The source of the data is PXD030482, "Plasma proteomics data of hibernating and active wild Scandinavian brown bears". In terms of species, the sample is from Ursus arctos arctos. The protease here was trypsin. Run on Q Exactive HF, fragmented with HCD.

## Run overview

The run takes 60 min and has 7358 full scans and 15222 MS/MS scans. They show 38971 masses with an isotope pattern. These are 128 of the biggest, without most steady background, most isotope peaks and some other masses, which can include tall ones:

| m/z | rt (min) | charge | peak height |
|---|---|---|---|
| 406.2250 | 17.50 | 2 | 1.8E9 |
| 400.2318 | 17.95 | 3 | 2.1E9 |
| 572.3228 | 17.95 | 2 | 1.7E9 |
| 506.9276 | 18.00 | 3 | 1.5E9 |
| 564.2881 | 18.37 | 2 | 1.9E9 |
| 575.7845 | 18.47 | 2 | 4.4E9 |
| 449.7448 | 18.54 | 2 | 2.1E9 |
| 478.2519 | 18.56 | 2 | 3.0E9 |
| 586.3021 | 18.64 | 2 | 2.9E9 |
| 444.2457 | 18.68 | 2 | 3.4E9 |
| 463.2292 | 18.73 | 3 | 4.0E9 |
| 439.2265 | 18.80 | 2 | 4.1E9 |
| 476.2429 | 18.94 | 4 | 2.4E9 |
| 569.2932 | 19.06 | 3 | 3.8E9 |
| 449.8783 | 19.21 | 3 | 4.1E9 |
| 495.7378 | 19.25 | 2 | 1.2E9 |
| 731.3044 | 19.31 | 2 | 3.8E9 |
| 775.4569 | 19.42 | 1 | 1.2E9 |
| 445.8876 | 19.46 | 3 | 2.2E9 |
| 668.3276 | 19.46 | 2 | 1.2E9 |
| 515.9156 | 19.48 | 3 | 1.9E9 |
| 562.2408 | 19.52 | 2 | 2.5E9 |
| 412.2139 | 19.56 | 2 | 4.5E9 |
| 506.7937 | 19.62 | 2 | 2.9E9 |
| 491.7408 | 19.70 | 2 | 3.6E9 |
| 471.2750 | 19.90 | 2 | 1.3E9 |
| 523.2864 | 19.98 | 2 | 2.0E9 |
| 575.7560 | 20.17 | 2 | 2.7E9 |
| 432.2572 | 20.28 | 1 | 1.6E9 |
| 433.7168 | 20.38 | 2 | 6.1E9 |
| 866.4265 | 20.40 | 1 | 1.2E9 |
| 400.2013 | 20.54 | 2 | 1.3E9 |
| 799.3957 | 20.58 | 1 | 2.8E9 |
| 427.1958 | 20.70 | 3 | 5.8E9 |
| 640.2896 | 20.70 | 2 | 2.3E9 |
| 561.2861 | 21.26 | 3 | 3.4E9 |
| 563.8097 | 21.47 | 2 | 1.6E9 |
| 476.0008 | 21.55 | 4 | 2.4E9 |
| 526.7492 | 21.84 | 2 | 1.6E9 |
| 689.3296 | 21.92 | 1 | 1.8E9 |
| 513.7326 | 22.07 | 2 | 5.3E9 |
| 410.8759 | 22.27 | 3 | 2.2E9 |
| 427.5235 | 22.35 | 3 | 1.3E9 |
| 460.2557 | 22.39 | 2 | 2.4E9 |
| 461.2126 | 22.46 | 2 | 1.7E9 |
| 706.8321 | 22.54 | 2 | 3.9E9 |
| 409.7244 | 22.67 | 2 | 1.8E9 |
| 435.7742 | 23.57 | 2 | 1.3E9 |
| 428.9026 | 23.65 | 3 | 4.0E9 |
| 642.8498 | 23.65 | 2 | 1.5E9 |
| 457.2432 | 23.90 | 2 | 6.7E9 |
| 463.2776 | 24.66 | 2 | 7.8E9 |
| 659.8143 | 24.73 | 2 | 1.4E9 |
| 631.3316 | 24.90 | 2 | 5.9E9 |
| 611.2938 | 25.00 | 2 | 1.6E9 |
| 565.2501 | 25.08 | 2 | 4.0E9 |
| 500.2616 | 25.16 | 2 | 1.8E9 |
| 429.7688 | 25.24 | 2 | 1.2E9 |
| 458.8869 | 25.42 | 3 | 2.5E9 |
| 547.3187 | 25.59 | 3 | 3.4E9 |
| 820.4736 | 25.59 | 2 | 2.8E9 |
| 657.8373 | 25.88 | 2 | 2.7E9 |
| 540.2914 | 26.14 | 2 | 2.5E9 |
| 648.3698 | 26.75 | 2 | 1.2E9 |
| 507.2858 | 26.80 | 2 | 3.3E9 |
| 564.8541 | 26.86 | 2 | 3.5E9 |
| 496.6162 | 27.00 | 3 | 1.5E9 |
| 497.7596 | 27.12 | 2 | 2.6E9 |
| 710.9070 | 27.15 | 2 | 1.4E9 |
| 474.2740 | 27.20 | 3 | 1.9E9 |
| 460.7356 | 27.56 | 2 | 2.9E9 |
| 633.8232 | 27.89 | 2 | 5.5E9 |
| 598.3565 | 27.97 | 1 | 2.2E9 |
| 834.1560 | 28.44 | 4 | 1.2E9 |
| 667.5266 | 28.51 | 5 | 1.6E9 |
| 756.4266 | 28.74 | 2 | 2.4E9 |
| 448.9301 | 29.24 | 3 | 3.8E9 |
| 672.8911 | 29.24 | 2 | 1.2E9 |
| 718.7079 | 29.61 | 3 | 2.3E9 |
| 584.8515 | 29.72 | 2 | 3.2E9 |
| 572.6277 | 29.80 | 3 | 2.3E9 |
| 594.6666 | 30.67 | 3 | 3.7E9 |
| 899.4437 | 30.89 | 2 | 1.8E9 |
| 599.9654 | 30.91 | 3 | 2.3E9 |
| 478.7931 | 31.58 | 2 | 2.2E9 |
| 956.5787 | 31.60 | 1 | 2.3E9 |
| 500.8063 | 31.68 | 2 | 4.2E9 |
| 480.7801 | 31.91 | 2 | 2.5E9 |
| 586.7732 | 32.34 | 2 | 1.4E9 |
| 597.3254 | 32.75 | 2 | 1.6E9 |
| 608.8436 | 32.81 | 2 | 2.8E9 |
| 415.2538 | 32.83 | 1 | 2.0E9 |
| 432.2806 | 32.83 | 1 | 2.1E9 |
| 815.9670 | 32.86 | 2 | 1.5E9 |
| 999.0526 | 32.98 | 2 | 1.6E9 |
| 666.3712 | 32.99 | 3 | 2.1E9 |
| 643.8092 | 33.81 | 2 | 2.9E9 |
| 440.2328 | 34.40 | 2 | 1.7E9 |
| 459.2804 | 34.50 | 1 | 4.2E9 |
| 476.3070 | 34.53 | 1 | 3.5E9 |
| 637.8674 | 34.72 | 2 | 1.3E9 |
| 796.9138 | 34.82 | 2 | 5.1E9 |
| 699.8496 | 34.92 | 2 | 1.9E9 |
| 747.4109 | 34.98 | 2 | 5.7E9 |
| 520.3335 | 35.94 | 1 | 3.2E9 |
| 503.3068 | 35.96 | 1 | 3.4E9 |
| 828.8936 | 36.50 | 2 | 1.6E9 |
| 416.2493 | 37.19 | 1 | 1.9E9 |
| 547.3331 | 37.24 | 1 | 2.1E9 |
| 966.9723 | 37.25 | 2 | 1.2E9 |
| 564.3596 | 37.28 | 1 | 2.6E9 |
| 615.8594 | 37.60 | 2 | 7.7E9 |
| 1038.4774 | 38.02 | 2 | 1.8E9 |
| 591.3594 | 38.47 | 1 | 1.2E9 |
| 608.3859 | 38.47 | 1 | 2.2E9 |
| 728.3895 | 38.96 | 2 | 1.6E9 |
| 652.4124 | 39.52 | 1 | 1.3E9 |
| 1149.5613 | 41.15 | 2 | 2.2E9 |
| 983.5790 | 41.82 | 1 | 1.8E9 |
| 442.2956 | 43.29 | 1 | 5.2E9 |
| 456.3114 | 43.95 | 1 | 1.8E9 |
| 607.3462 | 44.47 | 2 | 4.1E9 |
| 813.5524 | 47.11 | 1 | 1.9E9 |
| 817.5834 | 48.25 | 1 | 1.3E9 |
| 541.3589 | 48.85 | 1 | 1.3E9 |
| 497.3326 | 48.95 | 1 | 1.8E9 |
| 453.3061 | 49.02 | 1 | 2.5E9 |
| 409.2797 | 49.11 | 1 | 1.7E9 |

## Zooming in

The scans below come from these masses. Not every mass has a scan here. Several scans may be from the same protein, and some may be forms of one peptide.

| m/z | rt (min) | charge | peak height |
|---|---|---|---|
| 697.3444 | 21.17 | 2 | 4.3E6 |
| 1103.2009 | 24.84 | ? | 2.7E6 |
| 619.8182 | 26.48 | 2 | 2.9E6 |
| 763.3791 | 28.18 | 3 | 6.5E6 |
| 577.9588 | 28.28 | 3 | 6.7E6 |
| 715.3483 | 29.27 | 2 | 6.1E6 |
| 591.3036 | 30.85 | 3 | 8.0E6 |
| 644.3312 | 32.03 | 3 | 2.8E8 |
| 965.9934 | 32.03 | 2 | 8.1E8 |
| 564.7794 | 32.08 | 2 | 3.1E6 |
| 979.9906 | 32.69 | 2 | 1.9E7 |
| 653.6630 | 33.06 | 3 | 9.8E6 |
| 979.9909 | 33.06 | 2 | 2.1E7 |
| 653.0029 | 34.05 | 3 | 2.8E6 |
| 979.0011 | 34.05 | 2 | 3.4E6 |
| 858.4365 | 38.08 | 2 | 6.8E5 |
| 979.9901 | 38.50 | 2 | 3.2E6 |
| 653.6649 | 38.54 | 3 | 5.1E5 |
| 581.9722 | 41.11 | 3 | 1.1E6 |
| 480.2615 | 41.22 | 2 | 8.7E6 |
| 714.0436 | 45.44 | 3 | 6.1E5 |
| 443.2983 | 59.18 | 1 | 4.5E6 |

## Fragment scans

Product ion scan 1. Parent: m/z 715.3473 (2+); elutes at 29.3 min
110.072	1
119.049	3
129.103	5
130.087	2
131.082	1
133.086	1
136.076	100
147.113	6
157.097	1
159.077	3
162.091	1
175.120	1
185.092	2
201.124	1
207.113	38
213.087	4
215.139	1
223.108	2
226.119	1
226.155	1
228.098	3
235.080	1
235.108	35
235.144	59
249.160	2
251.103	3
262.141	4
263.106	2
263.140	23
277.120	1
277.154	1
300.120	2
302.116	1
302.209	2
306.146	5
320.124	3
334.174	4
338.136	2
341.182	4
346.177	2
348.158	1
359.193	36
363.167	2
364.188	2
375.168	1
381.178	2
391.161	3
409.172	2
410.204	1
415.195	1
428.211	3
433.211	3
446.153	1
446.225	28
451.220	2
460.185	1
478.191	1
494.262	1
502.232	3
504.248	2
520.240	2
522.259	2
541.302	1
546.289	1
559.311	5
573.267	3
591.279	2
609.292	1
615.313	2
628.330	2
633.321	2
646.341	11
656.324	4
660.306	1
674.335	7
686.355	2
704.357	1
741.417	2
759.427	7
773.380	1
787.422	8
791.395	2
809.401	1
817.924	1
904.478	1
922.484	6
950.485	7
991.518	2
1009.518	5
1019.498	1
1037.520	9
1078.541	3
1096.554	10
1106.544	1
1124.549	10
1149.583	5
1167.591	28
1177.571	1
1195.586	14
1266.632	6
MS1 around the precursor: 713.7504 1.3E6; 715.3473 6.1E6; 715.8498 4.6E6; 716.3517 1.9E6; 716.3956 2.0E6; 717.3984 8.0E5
Match: YAASS[Formyl]YLSLSPDK
Confidence: fair, 80%
Alternative assignments: YAAS[Formyl]SYLSLSPDK (speculative, 5%); other (speculative, 15%)
Positional isomers that this scan does not fully resolve.
What each peak is, assuming the first:
136.076: immonium Y
207.113: a2
359.193: y3
235.108: b2
446.225: y4
1195.586: y11
646.341: y6
1124.549: y10
1037.520: y9
759.427: y7
1266.632: y12
147.113: y1
922.484: y8
129.103: y1-H2O
559.311: y5
306.146: b3
341.182: y3-H2O
213.087: internal-PD
262.141: y2
428.211: y4-H2O
159.077: internal-AS
130.087: y1-NH3
364.188: internal-YLS
741.417: y7-H2O
628.330: y6-H2O
185.092: internal-SP
346.177: internal-YLS-H2O
300.120: internal-SPD
249.160: internal-YL-CO
157.097: internal-SP-CO
541.302: y5-H2O
1177.571: y11-H2O
131.082: internal-AS-CO
277.154: internal-YL
375.168: b4-H2O
1019.498: y9-H2O
201.124: internal-LS
904.478: y8-H2O
1106.544: y10-H2O

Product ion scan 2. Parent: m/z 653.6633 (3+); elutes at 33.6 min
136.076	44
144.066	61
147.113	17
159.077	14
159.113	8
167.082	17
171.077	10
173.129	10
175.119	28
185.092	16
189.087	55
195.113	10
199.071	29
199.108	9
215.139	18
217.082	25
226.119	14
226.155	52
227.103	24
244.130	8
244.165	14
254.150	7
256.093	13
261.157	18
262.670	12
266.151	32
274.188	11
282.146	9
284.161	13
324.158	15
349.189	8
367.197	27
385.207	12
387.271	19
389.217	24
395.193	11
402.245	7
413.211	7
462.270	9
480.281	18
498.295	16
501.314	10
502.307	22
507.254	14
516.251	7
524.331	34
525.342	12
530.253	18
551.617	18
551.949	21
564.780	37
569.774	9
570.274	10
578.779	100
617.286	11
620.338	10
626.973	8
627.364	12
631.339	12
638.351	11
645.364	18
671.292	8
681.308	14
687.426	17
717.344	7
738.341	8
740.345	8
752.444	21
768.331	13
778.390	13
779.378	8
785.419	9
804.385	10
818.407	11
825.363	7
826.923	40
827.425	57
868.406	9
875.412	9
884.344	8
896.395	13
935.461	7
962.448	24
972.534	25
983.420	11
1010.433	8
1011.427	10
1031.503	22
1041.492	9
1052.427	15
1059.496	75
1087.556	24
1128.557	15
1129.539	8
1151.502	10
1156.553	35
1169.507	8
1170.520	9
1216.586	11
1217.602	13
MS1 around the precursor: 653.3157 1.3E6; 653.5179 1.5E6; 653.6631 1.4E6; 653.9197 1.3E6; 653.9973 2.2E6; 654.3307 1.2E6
Match: SAPSVTLFPPSS[Formyl]EELGANK
Confidence: good, 85%
Alternative assignments: other (speculative, 15%)
What each peak is:
578.779: y11(2+)
1059.496: y10
1156.553: y11
266.151: internal-PSV-H2O
389.217: y4
962.448: y9
502.307: y5
261.157: y2
645.364: internal-PSVTLF
530.253: y10(2+)
147.113: y1
498.295: internal-PSVTL
159.077: b2
284.161: internal-PSV
385.207: internal-PSVT
631.339: y6
638.351: b7-H2O
570.274: y11-H2O(2+) iso1
195.113: y4(2+)
875.412: y8
1041.492: y10-H2O
785.419: b8-H2O
282.146: internal-PPS
569.774: y11-H2O(2+)
244.130: y2-NH3
671.292: internal-PSS[Formyl]EEL

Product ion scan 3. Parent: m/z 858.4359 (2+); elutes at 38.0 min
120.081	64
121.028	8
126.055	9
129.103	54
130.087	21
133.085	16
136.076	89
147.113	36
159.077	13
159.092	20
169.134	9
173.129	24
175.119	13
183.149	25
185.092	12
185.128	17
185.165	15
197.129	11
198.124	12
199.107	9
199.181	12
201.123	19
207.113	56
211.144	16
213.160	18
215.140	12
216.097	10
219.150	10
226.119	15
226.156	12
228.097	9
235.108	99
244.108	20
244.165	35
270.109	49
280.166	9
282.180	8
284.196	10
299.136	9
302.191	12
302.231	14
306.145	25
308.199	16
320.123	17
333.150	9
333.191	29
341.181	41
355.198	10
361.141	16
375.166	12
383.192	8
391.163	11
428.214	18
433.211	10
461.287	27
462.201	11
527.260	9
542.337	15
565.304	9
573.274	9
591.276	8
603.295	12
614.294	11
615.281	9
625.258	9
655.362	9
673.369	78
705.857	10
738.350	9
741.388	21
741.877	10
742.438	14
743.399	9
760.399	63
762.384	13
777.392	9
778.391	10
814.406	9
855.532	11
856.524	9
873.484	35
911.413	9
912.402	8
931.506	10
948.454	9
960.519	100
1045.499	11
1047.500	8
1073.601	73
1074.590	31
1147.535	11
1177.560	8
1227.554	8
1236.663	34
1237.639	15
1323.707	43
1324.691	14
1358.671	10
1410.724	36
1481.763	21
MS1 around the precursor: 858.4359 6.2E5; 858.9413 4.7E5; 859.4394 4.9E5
Match: YAASSYLSLSPDKWK
Confidence: firm, 99%
What each peak is:
960.519: y8
235.108: b2
136.076: immonium Y
673.369: y5
1073.601: y9
760.399: y6
207.113: a2
129.103: y1-H2O
1323.707: y11
341.181: internal-PDK
1410.724: y12
147.113: y1
873.484: y7
1236.663: y10
333.191: y2
461.287: y3
306.145: b3
173.129: internal-LS-CO
130.087: y1-NH3
741.388: y13(2+)
1481.763: y13
159.092: immonium W
201.123: internal-LS
428.214: internal-SPDK
159.077: internal-AS
185.092: internal-SP
375.166: b4-H2O
462.201: b5-H2O
655.362: y5-H2O
738.350: b7-H2O
527.260: internal-PDKW
625.258: b6-H2O

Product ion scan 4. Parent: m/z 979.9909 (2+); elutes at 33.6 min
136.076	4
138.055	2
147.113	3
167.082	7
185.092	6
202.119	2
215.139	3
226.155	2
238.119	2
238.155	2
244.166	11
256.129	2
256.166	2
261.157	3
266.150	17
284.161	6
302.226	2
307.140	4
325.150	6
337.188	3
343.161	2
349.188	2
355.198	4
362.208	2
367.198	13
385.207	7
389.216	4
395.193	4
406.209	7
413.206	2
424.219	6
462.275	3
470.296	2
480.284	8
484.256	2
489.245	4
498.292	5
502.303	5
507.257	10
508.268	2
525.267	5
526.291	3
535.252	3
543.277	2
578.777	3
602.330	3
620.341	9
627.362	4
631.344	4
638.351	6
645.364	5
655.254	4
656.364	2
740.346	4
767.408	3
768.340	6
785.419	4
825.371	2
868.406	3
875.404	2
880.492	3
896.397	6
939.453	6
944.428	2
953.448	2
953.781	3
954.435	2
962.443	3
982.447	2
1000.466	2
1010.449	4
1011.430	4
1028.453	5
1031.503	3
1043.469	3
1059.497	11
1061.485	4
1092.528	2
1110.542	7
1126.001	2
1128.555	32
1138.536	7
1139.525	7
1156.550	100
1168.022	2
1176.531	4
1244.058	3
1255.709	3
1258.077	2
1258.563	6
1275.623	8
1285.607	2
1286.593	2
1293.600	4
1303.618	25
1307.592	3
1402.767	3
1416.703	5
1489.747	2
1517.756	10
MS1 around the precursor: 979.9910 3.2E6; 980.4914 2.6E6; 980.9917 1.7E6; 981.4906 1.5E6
The same neutral mass as scan 2, in a different charge state and at about the same time. Shared peaks include that scan's y4, y5, y6, y8, y9, y10, y11 and y11(2+).
Match: SAPSVTLFPPSS[Formyl]EELGANK
Confidence: good, 85%
Alternative assignments: other (speculative, 15%)
What each peak is:
1156.550: y11
1303.618: y12
266.150: internal-PSV-H2O
1059.497: y10
1517.756: y14
1139.525: y11-NH3
385.207: internal-PSVT
167.082: internal-PS-H2O
1138.536: y11-H2O
424.219: b5-H2O
325.150: b4-H2O
638.351: b7-H2O
284.161: internal-PSV
185.092: internal-PS
502.303: y5
525.267: b6-H2O
1416.703: y13
498.292: internal-PSVTL
645.364: internal-PSVTLF
389.216: y4
355.198: internal-APSV
655.254: internal-PPSS[Formyl]EE
785.419: b8-H2O
631.344: y6
261.157: y2
962.443: y9
578.777: y11(2+)
215.139: internal-TL
147.113: y1
1285.607: y12-H2O
543.277: b6
238.119: b3-H2O
362.208: internal-TLF
656.364: b7
875.404: y8
256.129: b3
1286.593: y12-NH3
343.161: b4
944.428: y9-H2O

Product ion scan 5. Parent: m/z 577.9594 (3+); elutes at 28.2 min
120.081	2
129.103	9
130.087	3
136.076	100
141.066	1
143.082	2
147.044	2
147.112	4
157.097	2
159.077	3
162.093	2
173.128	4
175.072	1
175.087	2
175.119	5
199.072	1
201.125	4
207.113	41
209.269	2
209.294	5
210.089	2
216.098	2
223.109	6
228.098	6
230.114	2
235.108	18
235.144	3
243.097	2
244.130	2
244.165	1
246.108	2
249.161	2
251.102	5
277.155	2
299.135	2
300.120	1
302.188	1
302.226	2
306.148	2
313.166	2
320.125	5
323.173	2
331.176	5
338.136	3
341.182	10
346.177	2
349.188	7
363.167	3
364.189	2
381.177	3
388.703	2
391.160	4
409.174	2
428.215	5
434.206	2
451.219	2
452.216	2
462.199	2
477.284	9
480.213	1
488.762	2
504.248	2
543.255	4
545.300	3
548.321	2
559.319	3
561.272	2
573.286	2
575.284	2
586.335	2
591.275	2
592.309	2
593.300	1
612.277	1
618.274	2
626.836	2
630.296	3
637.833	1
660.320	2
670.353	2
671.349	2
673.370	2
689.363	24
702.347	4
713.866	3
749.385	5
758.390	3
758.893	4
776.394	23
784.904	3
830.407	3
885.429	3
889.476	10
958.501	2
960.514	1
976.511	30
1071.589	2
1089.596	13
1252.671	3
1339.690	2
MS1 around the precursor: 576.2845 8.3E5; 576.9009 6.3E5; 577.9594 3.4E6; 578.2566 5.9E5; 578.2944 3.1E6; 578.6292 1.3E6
Relative to scan 3, the neutral mass is about 16.00 Da heavier. The peaks in common include scan 3's b2, b3 and y1. Shifted by that mass: that scan's y2 to 349.188, y3 to 477.284, y5 to 689.363, y6 to 776.394, y7 to 889.476.
Match: YAASSYLSLSPDKW[Oxidation]K
Confidence: good, 90%
What each peak is:
136.076: immonium Y
207.113: a2
976.511: y8
689.363: y5
776.394: y6
235.108: b2
1089.596: y9
341.182: internal-PDK
889.476: y7
477.284: y3
129.103: y1-H2O
349.188: y2
223.109: internal-SY-CO
228.098: internal-ASS-H2O
320.125: internal-SSY-H2O
251.102: internal-SY
428.215: internal-SPDK
331.176: y2-H2O
749.385: y13(2+)
543.255: internal-PDKW[Oxidation]
201.125: internal-LS
147.112: y1
173.128: internal-LS-CO
338.136: internal-SSY
784.904: y14(2+)
130.087: y1-NH3
159.077: internal-AS
1252.671: y10
713.866: y12(2+)
545.300: y9(2+)
758.390: y6-H2O
671.349: y5-H2O
306.148: b3
626.836: y10(2+)
346.177: internal-SYL-H2O
249.161: internal-YL-CO
364.189: internal-SYL
409.174: internal-ASSY
592.309: y4
670.353: y11(2+)
1071.589: y9-H2O
462.199: b5-H2O
388.703: y6(2+)
244.130: internal-DK
488.762: y8(2+)
277.155: internal-YL
143.082: internal-AA
575.284: y4-NH3
246.108: internal-ASS
1339.690: y11
452.216: a5
958.501: y8-H2O
451.219: internal-SSYL
230.114: internal-AAS
141.066: internal-AS-H2O
480.213: b5
300.120: internal-SPD
175.072: internal-SS

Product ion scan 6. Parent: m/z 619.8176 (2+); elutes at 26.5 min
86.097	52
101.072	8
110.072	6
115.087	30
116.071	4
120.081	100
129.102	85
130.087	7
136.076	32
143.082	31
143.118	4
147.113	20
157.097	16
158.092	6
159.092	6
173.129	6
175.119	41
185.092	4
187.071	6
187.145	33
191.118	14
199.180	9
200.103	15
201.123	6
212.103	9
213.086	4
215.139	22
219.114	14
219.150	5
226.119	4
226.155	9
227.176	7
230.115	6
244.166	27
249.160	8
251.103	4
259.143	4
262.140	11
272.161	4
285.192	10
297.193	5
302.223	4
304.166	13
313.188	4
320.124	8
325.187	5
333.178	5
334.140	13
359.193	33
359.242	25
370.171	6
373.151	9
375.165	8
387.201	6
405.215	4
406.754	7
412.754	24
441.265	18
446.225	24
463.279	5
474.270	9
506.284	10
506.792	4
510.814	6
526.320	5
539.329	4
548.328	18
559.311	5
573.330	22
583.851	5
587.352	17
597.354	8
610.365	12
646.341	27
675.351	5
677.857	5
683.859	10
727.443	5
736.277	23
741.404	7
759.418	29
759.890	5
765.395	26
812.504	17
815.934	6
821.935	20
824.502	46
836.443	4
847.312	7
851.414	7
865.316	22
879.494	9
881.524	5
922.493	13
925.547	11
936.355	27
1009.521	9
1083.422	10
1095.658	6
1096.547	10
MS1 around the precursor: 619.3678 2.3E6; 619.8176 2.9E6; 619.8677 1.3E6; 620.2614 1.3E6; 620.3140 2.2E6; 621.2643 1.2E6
Match: AASSYLSLSPDK
Confidence: firm, 99%
What each peak is:
129.102: y1-H2O
86.097: immonium L/I
359.193: y3
136.076: immonium Y
143.082: b2
115.087: a2
759.418: y7
646.341: y6
446.225: y4
147.113: y1
922.493: y8
262.140: y2
1096.547: y10
212.103: b3-H2O
1009.521: y9
130.087: y1-NH3
230.115: b3
559.311: y5

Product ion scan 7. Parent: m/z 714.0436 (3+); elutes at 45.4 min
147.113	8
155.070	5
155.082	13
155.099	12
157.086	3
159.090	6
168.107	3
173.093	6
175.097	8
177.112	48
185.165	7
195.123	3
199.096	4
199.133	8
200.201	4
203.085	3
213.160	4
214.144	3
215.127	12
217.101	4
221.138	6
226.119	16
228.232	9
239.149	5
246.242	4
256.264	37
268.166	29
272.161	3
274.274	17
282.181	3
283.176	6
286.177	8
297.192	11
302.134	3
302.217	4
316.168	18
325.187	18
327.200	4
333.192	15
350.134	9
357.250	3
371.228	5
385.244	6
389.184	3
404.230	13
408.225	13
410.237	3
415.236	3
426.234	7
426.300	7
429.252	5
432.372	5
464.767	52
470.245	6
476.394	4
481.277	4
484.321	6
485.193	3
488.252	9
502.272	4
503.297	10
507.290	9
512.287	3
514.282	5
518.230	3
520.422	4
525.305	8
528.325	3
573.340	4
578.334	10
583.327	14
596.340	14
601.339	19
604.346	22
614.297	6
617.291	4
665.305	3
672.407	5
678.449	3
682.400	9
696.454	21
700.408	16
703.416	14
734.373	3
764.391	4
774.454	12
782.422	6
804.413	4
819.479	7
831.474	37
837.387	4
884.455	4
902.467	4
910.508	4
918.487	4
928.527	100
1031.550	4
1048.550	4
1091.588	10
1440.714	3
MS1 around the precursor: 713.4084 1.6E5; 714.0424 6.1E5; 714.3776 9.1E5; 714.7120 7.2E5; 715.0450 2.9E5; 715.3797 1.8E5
Match: ATLVCLVSDFYPGAVTVAWK
Confidence: firm, 99%
What each peak is:
928.527: y9
464.767: y9(2+)
831.474: y8
268.166: b3-H2O
604.346: y5
601.339: b6
316.168: y2-NH3
325.187: internal-PGAV
226.119: internal-PGA
700.408: b7
333.192: y2
703.416: y6
583.327: b6-H2O
155.082: b2-H2O
404.230: y3
774.454: y7
503.297: y4
1091.588: y10
682.400: b7-H2O
488.252: b5
350.134: internal-SDF
525.305: internal-PGAVTV
147.113: y1
286.177: b3
426.234: internal-PGAVT
185.165: internal-LV-CO
159.090: immonium W
173.093: b2
470.245: b5-H2O
385.244: b4
371.228: internal-AVTV
429.252: internal-LVCL
884.455: b9-H2O
573.340: a6
213.160: internal-LV
902.467: b9
217.101: internal-CL
910.508: y9-H2O
1440.714: y13
357.250: a4
415.236: internal-VCLV
272.161: internal-AVT
203.085: internal-VC
389.184: internal-YPGA
302.134: internal-VSD

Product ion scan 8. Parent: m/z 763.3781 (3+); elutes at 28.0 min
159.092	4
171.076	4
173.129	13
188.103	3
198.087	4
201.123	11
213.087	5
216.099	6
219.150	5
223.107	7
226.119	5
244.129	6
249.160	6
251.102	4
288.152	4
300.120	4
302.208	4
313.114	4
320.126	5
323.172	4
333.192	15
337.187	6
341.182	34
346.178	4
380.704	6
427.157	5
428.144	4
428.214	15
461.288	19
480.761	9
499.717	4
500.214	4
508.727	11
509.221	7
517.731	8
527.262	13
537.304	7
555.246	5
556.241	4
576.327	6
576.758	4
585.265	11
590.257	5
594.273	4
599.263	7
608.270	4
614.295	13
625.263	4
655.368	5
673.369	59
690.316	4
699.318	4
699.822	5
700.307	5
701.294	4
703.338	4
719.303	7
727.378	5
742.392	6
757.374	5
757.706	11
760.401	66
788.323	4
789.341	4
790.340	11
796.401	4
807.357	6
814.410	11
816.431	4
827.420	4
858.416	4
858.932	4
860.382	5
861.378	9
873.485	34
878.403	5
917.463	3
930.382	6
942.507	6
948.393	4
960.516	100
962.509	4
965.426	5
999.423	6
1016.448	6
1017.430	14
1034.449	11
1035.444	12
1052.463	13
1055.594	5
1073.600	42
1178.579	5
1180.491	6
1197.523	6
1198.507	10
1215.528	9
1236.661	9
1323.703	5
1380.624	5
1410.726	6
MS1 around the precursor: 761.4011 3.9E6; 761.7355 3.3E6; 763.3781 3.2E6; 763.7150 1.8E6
Relative to scan 3, this peptide measures about 572.26 Da heavier. Shared peaks include scan 3's y5, y6, y7, y8, y9, y10, y11 and y12. Moved by the same mass: that scan's b2 to 807.357 (b7 here), b3 to 878.403 (b8 here).
Match: QSNN[Deamidated]KYAASSYLSLSPDKWK
Confidence: tentative, 55%
Alternative assignments: QSN[Deamidated]NKYAASSYLSLSPDKWK (tentative, 40%)
Positional isomers that this scan does not fully resolve.
What each peak is, assuming the first:
960.516: y8
760.401: y6
673.369: y5
1073.600: y9
873.485: y7
341.182: internal-PDK
461.288: y3
428.214: internal-SPDK
333.192: y2
173.129: internal-LS-CO
1052.463: b10
527.262: internal-PDKW
1035.444: b10-NH3
757.706: precursor-NH3(3+)
201.123: internal-LS
1034.449: b10-H2O
790.340: b7-NH3
1198.507: b11-NH3
1215.528: b11
1236.661: y10
480.761: y8(2+)
861.378: b8-NH3
517.731: b10-H2O(2+)
599.263: b11-H2O(2+)
223.107: internal-SY-CO
537.304: y9(2+)
719.303: b6-NH3
380.704: y6(2+)
1410.726: y12
1197.523: b11-H2O
942.507: y8-H2O
742.392: y6-H2O
807.357: b7
244.129: internal-N[Deamidated]K
216.099: b2
337.187: y5(2+)
1055.594: y9-H2O
213.087: internal-PD
427.157: b4-H2O
878.403: b8
1323.703: y11
965.426: b9
699.822: b13-H2O(2+) iso1
757.374: precursor-H2O(3+)
313.114: b3-NH3
699.318: b13-H2O(2+)
300.120: internal-SPD
159.092: immonium W
251.102: internal-SY
428.144: b4-NH3
556.241: b5-NH3
198.087: b2-H2O
608.270: b11(2+)
188.103: a2

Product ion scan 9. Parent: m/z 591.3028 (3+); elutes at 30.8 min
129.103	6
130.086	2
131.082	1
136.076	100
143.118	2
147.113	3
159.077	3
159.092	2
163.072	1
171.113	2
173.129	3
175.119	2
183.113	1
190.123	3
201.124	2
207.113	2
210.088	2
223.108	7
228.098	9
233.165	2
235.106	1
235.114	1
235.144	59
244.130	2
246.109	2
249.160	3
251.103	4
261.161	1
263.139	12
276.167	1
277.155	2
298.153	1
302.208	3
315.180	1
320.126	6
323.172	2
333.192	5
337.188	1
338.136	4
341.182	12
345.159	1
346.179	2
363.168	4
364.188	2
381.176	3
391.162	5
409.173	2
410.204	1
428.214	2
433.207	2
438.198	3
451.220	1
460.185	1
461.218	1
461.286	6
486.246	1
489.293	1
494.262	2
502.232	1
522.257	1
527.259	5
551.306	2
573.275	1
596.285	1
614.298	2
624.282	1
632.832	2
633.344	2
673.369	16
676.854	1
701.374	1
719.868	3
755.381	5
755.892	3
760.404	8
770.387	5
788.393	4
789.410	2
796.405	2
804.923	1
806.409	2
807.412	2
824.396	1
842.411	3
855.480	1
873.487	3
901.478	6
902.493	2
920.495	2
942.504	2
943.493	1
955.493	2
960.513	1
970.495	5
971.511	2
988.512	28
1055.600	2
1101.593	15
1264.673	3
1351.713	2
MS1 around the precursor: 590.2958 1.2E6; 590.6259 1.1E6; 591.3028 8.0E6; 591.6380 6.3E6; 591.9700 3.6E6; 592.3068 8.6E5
Match: YVASSYLSLS[Formyl]PDKWK
Confidence: good, 85%
Alternative assignments: YVASSYLS[Formyl]LSPDKWK (speculative, 5%)
Positional isomers that this scan does not fully resolve.
What each peak is, assuming the first:
136.076: immonium Y
235.144: a2
988.512: y8
673.369: y5
1101.593: y9
263.139: b2
341.182: internal-PDK
228.098: internal-ASS-H2O
223.108: internal-SY-CO
901.478: y7
129.103: y1-H2O
461.286: y3
320.126: internal-SSY-H2O
755.381: y13(2+)
770.387: y6-H2O
333.192: y2
527.259: internal-PDKW
970.495: y8-H2O
788.393: y6
251.103: internal-SY
338.136: internal-SSY
159.077: internal-AS
249.160: internal-YL-CO
1264.673: y10
147.113: y1
173.129: internal-LS-CO
719.868: y12(2+)
632.832: y10(2+)
246.109: internal-ASS
201.124: internal-LS
1351.713: y11
409.173: internal-ASSY
171.113: internal-VA
130.086: y1-NH3
551.306: y9(2+)
277.155: internal-YL
364.188: internal-SYL
159.092: immonium W
143.118: internal-VA-CO
346.179: internal-SYL-H2O
796.405: y14-NH3(2+)
244.130: internal-DK
451.220: internal-SSYL
337.188: y5(2+)
131.082: internal-AS-CO
804.923: y14(2+)
315.180: y2-H2O
183.113: internal-LS-H2O
486.246: y8-NH3(2+)

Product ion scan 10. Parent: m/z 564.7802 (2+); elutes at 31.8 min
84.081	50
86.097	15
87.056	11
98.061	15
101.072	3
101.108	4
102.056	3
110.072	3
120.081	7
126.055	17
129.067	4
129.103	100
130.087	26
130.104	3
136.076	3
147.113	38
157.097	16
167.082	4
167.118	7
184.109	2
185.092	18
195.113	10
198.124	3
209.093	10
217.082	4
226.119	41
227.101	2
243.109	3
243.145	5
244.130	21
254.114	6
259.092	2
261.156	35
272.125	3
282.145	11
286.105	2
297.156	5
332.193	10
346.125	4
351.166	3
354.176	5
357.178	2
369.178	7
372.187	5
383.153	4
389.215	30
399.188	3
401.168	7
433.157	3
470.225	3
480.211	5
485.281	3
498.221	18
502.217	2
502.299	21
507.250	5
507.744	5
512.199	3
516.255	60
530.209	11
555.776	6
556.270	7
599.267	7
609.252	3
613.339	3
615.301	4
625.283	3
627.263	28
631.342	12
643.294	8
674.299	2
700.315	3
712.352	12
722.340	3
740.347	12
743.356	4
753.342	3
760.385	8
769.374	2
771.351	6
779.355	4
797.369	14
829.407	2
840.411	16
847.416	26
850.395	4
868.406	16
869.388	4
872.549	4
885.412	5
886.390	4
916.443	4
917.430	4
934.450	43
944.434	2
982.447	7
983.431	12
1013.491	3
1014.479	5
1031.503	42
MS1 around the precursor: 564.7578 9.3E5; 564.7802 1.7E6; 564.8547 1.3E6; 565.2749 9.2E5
Against scan 4, the neutral mass is about 830.42 Da lighter. Shared peaks include scan 4's y1, y2, y4, y5 and y6.
Match: PPSSEELGANK
Confidence: firm, 99%
What each peak is:
129.103: y1-H2O
516.255: y10(2+)
84.081: immonium K-NH3
934.450: y9
1031.503: y10
147.113: y1
261.156: y2
389.215: y4
627.263: b6
847.416: y8
130.087: y1-NH3
244.130: y2-NH3
502.299: y5
498.221: b5
185.092: internal-PS
868.406: b9
840.411: a9
157.097: internal-PS-CO
86.097: immonium L/I
797.369: b8
740.347: b7
631.342: y6
712.352: a7
87.056: immonium N
282.145: b3
530.209: internal-PSSEE
195.113: b2
332.193: y3
760.385: y7
643.294: internal-PSSEEL
167.118: a2
599.267: a6
369.178: b4
401.168: internal-PSSE
556.270: precursor-NH3(2+)
982.447: b10
555.776: precursor-H2O(2+)
254.114: internal-PSS-H2O
480.211: b5-H2O
507.250: y10-H2O(2+)
507.744: y10-NH3(2+)
243.145: y2-H2O
1014.479: y10-NH3
372.187: y4-NH3
743.356: y7-NH3
346.125: internal-SEE
916.443: y9-H2O
850.395: b9-H2O
217.082: internal-SE
917.430: y9-NH3
129.067: internal-GA
101.108: immonium K
779.355: b8-H2O
167.082: internal-PS-H2O
609.252: b6-H2O
351.166: b4-H2O
433.157: internal-SSEE
470.225: a5
1013.491: y10-H2O
272.125: internal-PSS
130.104: y1-H2O iso1
101.072: internal-GA-CO
722.340: b7-H2O
243.109: internal-GAN
102.056: immonium E
829.407: y8-H2O
769.374: a8
259.092: internal-EE

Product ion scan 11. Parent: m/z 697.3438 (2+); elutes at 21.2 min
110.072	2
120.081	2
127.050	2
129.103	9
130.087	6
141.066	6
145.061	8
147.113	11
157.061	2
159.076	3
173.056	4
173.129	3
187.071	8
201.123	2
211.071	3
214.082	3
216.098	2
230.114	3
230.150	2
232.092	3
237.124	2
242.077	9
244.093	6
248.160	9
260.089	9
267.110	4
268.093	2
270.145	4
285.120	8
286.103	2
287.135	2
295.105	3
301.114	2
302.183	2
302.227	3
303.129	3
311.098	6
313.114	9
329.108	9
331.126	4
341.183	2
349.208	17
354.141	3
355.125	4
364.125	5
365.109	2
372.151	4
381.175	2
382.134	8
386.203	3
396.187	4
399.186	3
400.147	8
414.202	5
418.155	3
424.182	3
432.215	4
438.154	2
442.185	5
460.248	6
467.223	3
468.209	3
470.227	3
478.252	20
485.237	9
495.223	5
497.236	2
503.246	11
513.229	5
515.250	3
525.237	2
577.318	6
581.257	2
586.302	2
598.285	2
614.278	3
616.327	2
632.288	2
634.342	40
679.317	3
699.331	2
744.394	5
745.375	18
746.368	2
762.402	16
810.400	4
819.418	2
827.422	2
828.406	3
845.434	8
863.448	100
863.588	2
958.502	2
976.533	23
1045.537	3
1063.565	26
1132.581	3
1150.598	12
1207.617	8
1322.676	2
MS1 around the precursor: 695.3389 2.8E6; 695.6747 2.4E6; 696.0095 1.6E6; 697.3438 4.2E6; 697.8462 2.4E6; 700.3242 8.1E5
Match: ADGSSITQGVETTK
Confidence: firm, 99%
What each peak is:
863.448: y8
634.342: y6
1063.565: y10
976.533: y9
478.252: y4
745.375: y7-NH3
349.208: y3
762.402: y7
1150.598: y11
147.113: y1
260.089: internal-DGS
129.103: y1-H2O
248.160: y2
313.114: b4-H2O
242.077: internal-DGS-H2O
400.147: b5-H2O
845.434: y8-H2O
145.061: internal-GS
1207.617: y12
187.071: b2
577.318: y5
244.093: b3
130.087: y1-NH3
513.229: b6-H2O
414.202: internal-QGVE
744.394: y7-H2O
331.126: b4
173.056: internal-DG
230.114: internal-TQ
173.129: internal-SI-CO
159.076: a2
386.203: internal-TQGV
418.155: b5
303.129: a4
614.278: b7-H2O
1132.581: y11-H2O
232.092: internal-GSS
214.082: internal-GSS-H2O
127.050: internal-GS-H2O
216.098: a3
287.135: internal-TQG
616.327: y6-H2O
201.123: internal-SI
632.288: b7
230.150: y2-H2O

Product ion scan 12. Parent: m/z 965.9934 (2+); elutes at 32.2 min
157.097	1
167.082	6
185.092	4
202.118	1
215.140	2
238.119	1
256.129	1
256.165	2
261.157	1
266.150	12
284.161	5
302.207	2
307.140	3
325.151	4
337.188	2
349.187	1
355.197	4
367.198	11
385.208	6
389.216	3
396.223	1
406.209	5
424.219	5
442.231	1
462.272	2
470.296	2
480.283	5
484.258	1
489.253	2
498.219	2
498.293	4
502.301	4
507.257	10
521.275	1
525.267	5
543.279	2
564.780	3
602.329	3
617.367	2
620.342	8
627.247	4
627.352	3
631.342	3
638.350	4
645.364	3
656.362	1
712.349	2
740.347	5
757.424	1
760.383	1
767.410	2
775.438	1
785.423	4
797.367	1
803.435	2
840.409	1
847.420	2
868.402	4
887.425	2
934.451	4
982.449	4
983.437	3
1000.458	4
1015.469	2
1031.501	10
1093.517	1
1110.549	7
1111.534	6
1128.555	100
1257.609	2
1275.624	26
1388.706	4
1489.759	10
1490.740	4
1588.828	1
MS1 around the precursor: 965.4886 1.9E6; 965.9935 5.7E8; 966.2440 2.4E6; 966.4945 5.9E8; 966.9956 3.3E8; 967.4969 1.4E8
Relative to scan 4, this peptide measures about 28.00 Da lighter. Recurring here: that scan's b3, b6, b7, y2, y4, y5 and y6. Moved by the same mass, divided by the ion's charge: scan 4's y8 to 847.420, y9 to 934.451, y10 to 1031.501, y11 to 1128.555, y11(2+) to 564.780.
Match: SAPSVTLFPPSSEELGANK
Confidence: good, 95%
What each peak is:
1128.555: y11
1275.624: y12
266.150: internal-PSV-H2O
1489.759: y14
1031.501: y10
1110.549: y11-H2O
1111.534: y11-NH3
385.208: internal-PSVT
167.082: internal-PS-H2O
525.267: b6-H2O
284.161: internal-PSV
424.219: b5-H2O
1388.706: y13
638.350: b7-H2O
502.301: y5
185.092: internal-PS
325.151: b4-H2O
498.293: internal-PSVTL
934.451: y9
355.197: internal-APSV
785.423: b8-H2O
564.780: y11(2+)
389.216: y4
645.364: internal-PSVTLF
631.342: y6
498.219: internal-PPSSE
215.140: internal-TL
847.420: y8
803.435: b8
1257.609: y12-H2O
543.279: b6
261.157: y2
238.119: b3-H2O
157.097: internal-PS-CO
760.383: y7
656.362: b7
1588.828: y15
256.129: b3
775.438: a8
442.231: b5

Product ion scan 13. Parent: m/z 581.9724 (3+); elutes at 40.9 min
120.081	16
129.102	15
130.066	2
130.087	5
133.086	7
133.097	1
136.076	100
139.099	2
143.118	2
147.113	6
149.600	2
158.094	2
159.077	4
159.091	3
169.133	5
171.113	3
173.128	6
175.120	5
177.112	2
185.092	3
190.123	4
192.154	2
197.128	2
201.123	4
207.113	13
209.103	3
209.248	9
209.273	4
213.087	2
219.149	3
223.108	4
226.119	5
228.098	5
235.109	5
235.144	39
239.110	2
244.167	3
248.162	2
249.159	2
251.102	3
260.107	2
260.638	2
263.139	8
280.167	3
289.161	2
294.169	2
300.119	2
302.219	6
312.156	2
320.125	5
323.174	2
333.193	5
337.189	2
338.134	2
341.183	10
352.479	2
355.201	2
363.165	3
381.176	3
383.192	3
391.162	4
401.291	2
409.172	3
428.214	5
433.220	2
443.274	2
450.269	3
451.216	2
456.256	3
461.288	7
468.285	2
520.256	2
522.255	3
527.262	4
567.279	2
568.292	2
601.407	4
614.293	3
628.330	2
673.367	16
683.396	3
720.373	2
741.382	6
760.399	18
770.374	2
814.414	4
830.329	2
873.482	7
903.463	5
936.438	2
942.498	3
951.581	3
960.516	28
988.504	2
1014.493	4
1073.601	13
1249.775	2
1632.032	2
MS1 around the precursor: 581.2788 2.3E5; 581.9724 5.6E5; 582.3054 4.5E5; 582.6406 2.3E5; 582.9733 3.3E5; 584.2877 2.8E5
Relative to scan 9, this peptide measures about 27.99 Da lighter. Shared peaks include scan 9's b2, y1, y2, y3, y5 and y5(2+). Shifted by that mass, divided by the ion's charge: scan 9's y6 to 760.399, y7 to 873.482, y8 to 960.516, y9 to 1073.601, y13(2+) to 741.382.
Match: YVASSYLSLSPDKWK
Confidence: firm, 99%
What each peak is:
136.076: immonium Y
235.144: a2
960.516: y8
760.399: y6
673.367: y5
129.102: y1-H2O
1073.601: y9
341.183: internal-PDK
263.139: b2
873.482: y7
461.288: y3
147.113: y1
173.128: internal-LS-CO
741.382: y13(2+)
333.193: y2
130.087: y1-NH3
428.214: internal-SPDK
320.125: internal-SSY-H2O
223.108: internal-SY-CO
527.262: internal-PDKW
159.077: internal-AS
201.123: internal-LS
409.172: internal-ASSY
171.113: internal-VA
251.102: internal-SY
185.092: internal-SP
159.091: immonium W
942.498: y8-H2O
338.134: internal-SSY
451.216: internal-SSYL
337.189: y5(2+)
213.087: internal-PD
143.118: internal-VA-CO
443.274: y3-H2O
300.119: internal-SPD

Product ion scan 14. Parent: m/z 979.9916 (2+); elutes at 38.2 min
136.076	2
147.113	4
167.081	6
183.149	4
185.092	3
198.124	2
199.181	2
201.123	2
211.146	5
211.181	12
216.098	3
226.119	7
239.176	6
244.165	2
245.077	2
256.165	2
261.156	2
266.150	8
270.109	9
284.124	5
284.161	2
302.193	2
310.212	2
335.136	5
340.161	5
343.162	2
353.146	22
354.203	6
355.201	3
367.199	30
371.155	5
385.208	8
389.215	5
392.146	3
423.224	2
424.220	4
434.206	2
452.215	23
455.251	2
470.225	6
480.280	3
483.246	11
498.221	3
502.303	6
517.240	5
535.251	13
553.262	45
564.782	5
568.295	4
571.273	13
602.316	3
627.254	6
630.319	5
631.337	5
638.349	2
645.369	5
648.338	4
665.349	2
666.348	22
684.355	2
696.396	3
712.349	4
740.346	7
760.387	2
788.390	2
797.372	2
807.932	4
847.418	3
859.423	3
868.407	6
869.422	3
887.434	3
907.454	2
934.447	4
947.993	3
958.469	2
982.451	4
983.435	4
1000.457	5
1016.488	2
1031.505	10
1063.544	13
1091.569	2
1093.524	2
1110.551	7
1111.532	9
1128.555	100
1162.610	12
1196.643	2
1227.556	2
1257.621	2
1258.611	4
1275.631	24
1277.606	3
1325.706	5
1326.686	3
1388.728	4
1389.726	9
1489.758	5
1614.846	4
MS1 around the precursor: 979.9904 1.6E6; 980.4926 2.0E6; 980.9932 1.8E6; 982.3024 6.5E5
The same neutral mass as scan 2, in a different charge state, but 5 min later. A modification may sit on another residue here, which would move the fragments between the two sites. Recurring here: scan 2's y1, y2, y4, y5 and y6.
Match: [Formyl]-SAPSVTLFPPSSEELGANK
Confidence: good, 85%
Alternative assignments: S[Formyl]APSVTLFPPSSEELGANK (speculative, 5%)
Positional isomers that this scan does not fully resolve.
What each peak is, assuming the first:
1128.555: y11
553.262: b6-H2O
1275.631: y12
452.215: b5-H2O
666.348: b7-H2O
353.146: b4-H2O
571.273: b6
1031.505: y10
1111.532: y11-NH3
266.150: internal-PSV-H2O
385.208: internal-PSVT
1110.551: y11-H2O
470.225: b5
502.303: y5
167.081: internal-PS-H2O
1489.758: y14
284.124: b3
371.155: b4
389.215: y4
564.782: y11(2+)
631.337: y6
934.447: y9
147.113: y1
1258.611: y12-NH3
185.092: internal-PS
498.221: internal-PPSSE
355.201: internal-APSV
847.418: y8
261.156: y2
284.161: internal-PSV
201.123: internal-VT
1257.621: y12-H2O
760.387: y7
684.355: b7
343.162: a4

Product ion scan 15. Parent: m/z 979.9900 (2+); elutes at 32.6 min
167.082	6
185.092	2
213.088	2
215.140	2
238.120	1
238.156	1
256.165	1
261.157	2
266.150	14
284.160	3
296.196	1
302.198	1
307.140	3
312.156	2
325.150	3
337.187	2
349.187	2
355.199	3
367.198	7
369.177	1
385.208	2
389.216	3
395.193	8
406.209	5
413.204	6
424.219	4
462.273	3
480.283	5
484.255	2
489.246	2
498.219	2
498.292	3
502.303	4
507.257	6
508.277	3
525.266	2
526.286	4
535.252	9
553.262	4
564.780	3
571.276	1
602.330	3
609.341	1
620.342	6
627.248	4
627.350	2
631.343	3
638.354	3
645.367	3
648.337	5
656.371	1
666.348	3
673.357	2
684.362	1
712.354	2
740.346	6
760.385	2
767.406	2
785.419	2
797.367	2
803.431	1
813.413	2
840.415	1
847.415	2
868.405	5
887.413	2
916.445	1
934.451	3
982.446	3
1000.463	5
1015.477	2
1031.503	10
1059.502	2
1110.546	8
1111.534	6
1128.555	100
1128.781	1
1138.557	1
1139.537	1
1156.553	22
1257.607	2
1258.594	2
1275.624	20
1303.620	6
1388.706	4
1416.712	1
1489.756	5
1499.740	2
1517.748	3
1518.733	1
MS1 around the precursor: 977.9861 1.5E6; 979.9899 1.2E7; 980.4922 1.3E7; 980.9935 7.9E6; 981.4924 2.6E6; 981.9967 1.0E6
The same precursor as scan 4. A modification may sit on another residue here, which would move the fragments between the two sites. The peaks in common include scan 4's y2, y4, y5, y6 and y14.
Match: SAPSVT[Formyl]LFPPSSEELGANK
Confidence: fair, 65%
Alternative assignments: [Formyl]-SAPSVTLFPPSSEELGANK (speculative, 10%); SAPS[Formyl]VTLFPPSSEELGANK (speculative, 10%); other (speculative, 15%)
Positional isomers that this scan does not fully resolve.
What each peak is, assuming the first:
1128.555: y11
1275.624: y12
266.150: internal-PSV-H2O
1031.503: y10
1110.546: y11-H2O
1111.534: y11-NH3
507.257: y10-H2O(2+)
167.082: internal-PS-H2O
413.204: internal-PSVT[Formyl]
1388.706: y13
553.262: b6-H2O
526.286: internal-PSVT[Formyl]L
424.219: b5-H2O
502.303: y5
389.216: y4
631.343: y6
934.451: y9
666.348: b7-H2O
284.160: internal-PSV
564.780: y11(2+)
1517.748: y14
355.199: internal-APSV
325.150: b4-H2O
185.092: internal-PS
673.357: internal-PSVT[Formyl]LF
498.219: internal-PPSSE
1499.740: y14-H2O
261.157: y2
813.413: b8-H2O
760.385: y7
847.415: y8
1258.594: y12-NH3
1257.607: y12-H2O
238.120: b3-H2O
571.276: b6
684.362: b7
916.445: y9-H2O
369.177: internal-PPSS

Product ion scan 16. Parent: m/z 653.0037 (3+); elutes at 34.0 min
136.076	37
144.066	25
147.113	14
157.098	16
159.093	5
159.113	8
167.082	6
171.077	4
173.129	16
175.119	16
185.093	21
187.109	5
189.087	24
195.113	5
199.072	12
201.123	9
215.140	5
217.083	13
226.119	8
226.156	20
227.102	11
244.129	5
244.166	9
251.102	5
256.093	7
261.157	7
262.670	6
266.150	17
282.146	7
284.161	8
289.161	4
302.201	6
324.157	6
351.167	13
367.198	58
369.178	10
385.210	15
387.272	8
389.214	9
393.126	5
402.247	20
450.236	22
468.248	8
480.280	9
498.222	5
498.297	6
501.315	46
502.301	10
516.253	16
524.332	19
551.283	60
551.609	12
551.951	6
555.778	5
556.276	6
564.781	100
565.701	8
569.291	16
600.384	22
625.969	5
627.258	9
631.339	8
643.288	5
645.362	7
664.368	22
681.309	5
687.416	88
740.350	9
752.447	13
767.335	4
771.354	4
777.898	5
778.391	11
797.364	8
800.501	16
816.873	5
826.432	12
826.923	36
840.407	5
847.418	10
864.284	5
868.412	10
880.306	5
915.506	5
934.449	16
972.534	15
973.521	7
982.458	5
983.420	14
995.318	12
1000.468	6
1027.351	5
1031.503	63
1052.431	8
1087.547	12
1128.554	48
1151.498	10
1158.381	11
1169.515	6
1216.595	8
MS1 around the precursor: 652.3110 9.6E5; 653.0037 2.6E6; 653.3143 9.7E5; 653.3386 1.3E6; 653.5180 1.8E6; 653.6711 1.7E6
Compared with scan 12, this peptide measures about 26.02 Da heavier. The peaks in common include scan 12's y4, y5, y6, y8, y9, y10, y11 and y11(2+). Shifted by that mass: scan 12's b3 to 282.146, b5 to 468.248, b6 to 569.291.
Match: [Delta:H(2)C(2)]-SAPSVTLFPPSSEELGANK
Confidence: good, 85%
Alternative assignments: other (speculative, 15%)
What each peak is:
564.781: y11(2+)
1031.503: y10
551.283: b6-H2O
1128.554: y11
450.236: b5-H2O
664.368: b7-H2O
185.093: b2
266.150: internal-PSV-H2O
516.253: y10(2+)
569.291: b6
157.098: a2
934.449: y9
385.210: internal-PSVT
147.113: y1
351.167: b4-H2O
847.418: y8
502.301: y5
369.178: b4
389.214: y4
284.161: internal-PSV
631.339: y6
468.248: b5
645.362: internal-PSVTLF
282.146: b3
261.157: y2
556.276: y11-NH3(2+)
167.082: b2-H2O
498.297: internal-PSVTL
555.778: y11-H2O(2+)
195.113: y4(2+)
244.129: y2-NH3
498.222: internal-PPSSE

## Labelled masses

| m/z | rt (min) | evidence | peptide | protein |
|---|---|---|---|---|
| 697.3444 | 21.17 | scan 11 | ADGSSITQGVETTK | Ig-like domain-containing protein (A0A452QAK1) |
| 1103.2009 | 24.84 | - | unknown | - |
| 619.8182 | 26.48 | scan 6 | AASSYLSLSPDK | Ig-like domain-containing protein (A0A452QAK1) |
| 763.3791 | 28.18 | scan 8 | QSNN[Deamidated]KYAASSYLSLSPDKWK (site uncertain) | Ig-like domain-containing protein (A0A452QAK1) |
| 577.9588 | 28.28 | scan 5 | YAASSYLSLSPDKW[Oxidation]K | Ig-like domain-containing protein (A0A452QAK1) |
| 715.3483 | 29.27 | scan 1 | YAASS[Formyl]YLSLSPDK (site uncertain) | Ig-like domain-containing protein (A0A452QAK1) |
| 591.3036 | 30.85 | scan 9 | YVASSYLSLS[Formyl]PDKWK (site uncertain) | a variant or close relative of Ig-like domain-containing protein (A0A452QAK1) |
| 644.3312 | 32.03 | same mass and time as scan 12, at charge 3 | SAPSVTLFPPSSEELGANK | a variant or close relative of Ig-like domain-containing protein (A0A452QAK1) |
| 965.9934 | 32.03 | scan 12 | SAPSVTLFPPSSEELGANK | a variant or close relative of Ig-like domain-containing protein (A0A452QAK1) |
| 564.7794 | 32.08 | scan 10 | PPSSEELGANK | Ig-like domain-containing protein (A0A452QAK1) |
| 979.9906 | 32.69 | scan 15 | SAPSVT[Formyl]LFPPSSEELGANK (site uncertain) | a variant or close relative of Ig-like domain-containing protein (A0A452QAK1) |
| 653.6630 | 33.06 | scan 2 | SAPSVTLFPPSS[Formyl]EELGANK | a variant or close relative of Ig-like domain-containing protein (A0A452QAK1) |
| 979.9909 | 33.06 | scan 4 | SAPSVTLFPPSS[Formyl]EELGANK | a variant or close relative of Ig-like domain-containing protein (A0A452QAK1) |
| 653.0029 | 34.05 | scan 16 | [Delta:H(2)C(2)]-SAPSVTLFPPSSEELGANK | a variant or close relative of Ig-like domain-containing protein (A0A452QAK1) |
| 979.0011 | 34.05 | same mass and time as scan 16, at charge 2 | [Delta:H(2)C(2)]-SAPSVTLFPPSSEELGANK | a variant or close relative of Ig-like domain-containing protein (A0A452QAK1) |
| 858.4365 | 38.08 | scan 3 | YAASSYLSLSPDKWK | Ig-like domain-containing protein (A0A452QAK1) |
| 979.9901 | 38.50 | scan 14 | [Formyl]-SAPSVTLFPPSSEELGANK (site uncertain) | a variant or close relative of Ig-like domain-containing protein (A0A452QAK1) |
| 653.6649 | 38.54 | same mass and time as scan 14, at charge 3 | [Formyl]-SAPSVTLFPPSSEELGANK (site uncertain) | a variant or close relative of Ig-like domain-containing protein (A0A452QAK1) |
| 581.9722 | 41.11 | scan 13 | YVASSYLSLSPDKWK | a variant or close relative of Ig-like domain-containing protein (A0A452QAK1) |
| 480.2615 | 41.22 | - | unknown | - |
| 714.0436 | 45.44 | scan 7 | ATLVCLVSDFYPGAVTVAWK | Ig-like domain-containing protein (A0A452QAK1) |
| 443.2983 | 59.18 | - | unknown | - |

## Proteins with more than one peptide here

- Scans 1, 2, 3, 4, 5, 6, 7, 8, 9, 10, 11, 12, 13, 14, 15 and 16: 9 peptides of Ig-like domain-containing protein (A0A452QAK1, Ursus americanus) or of its close relatives.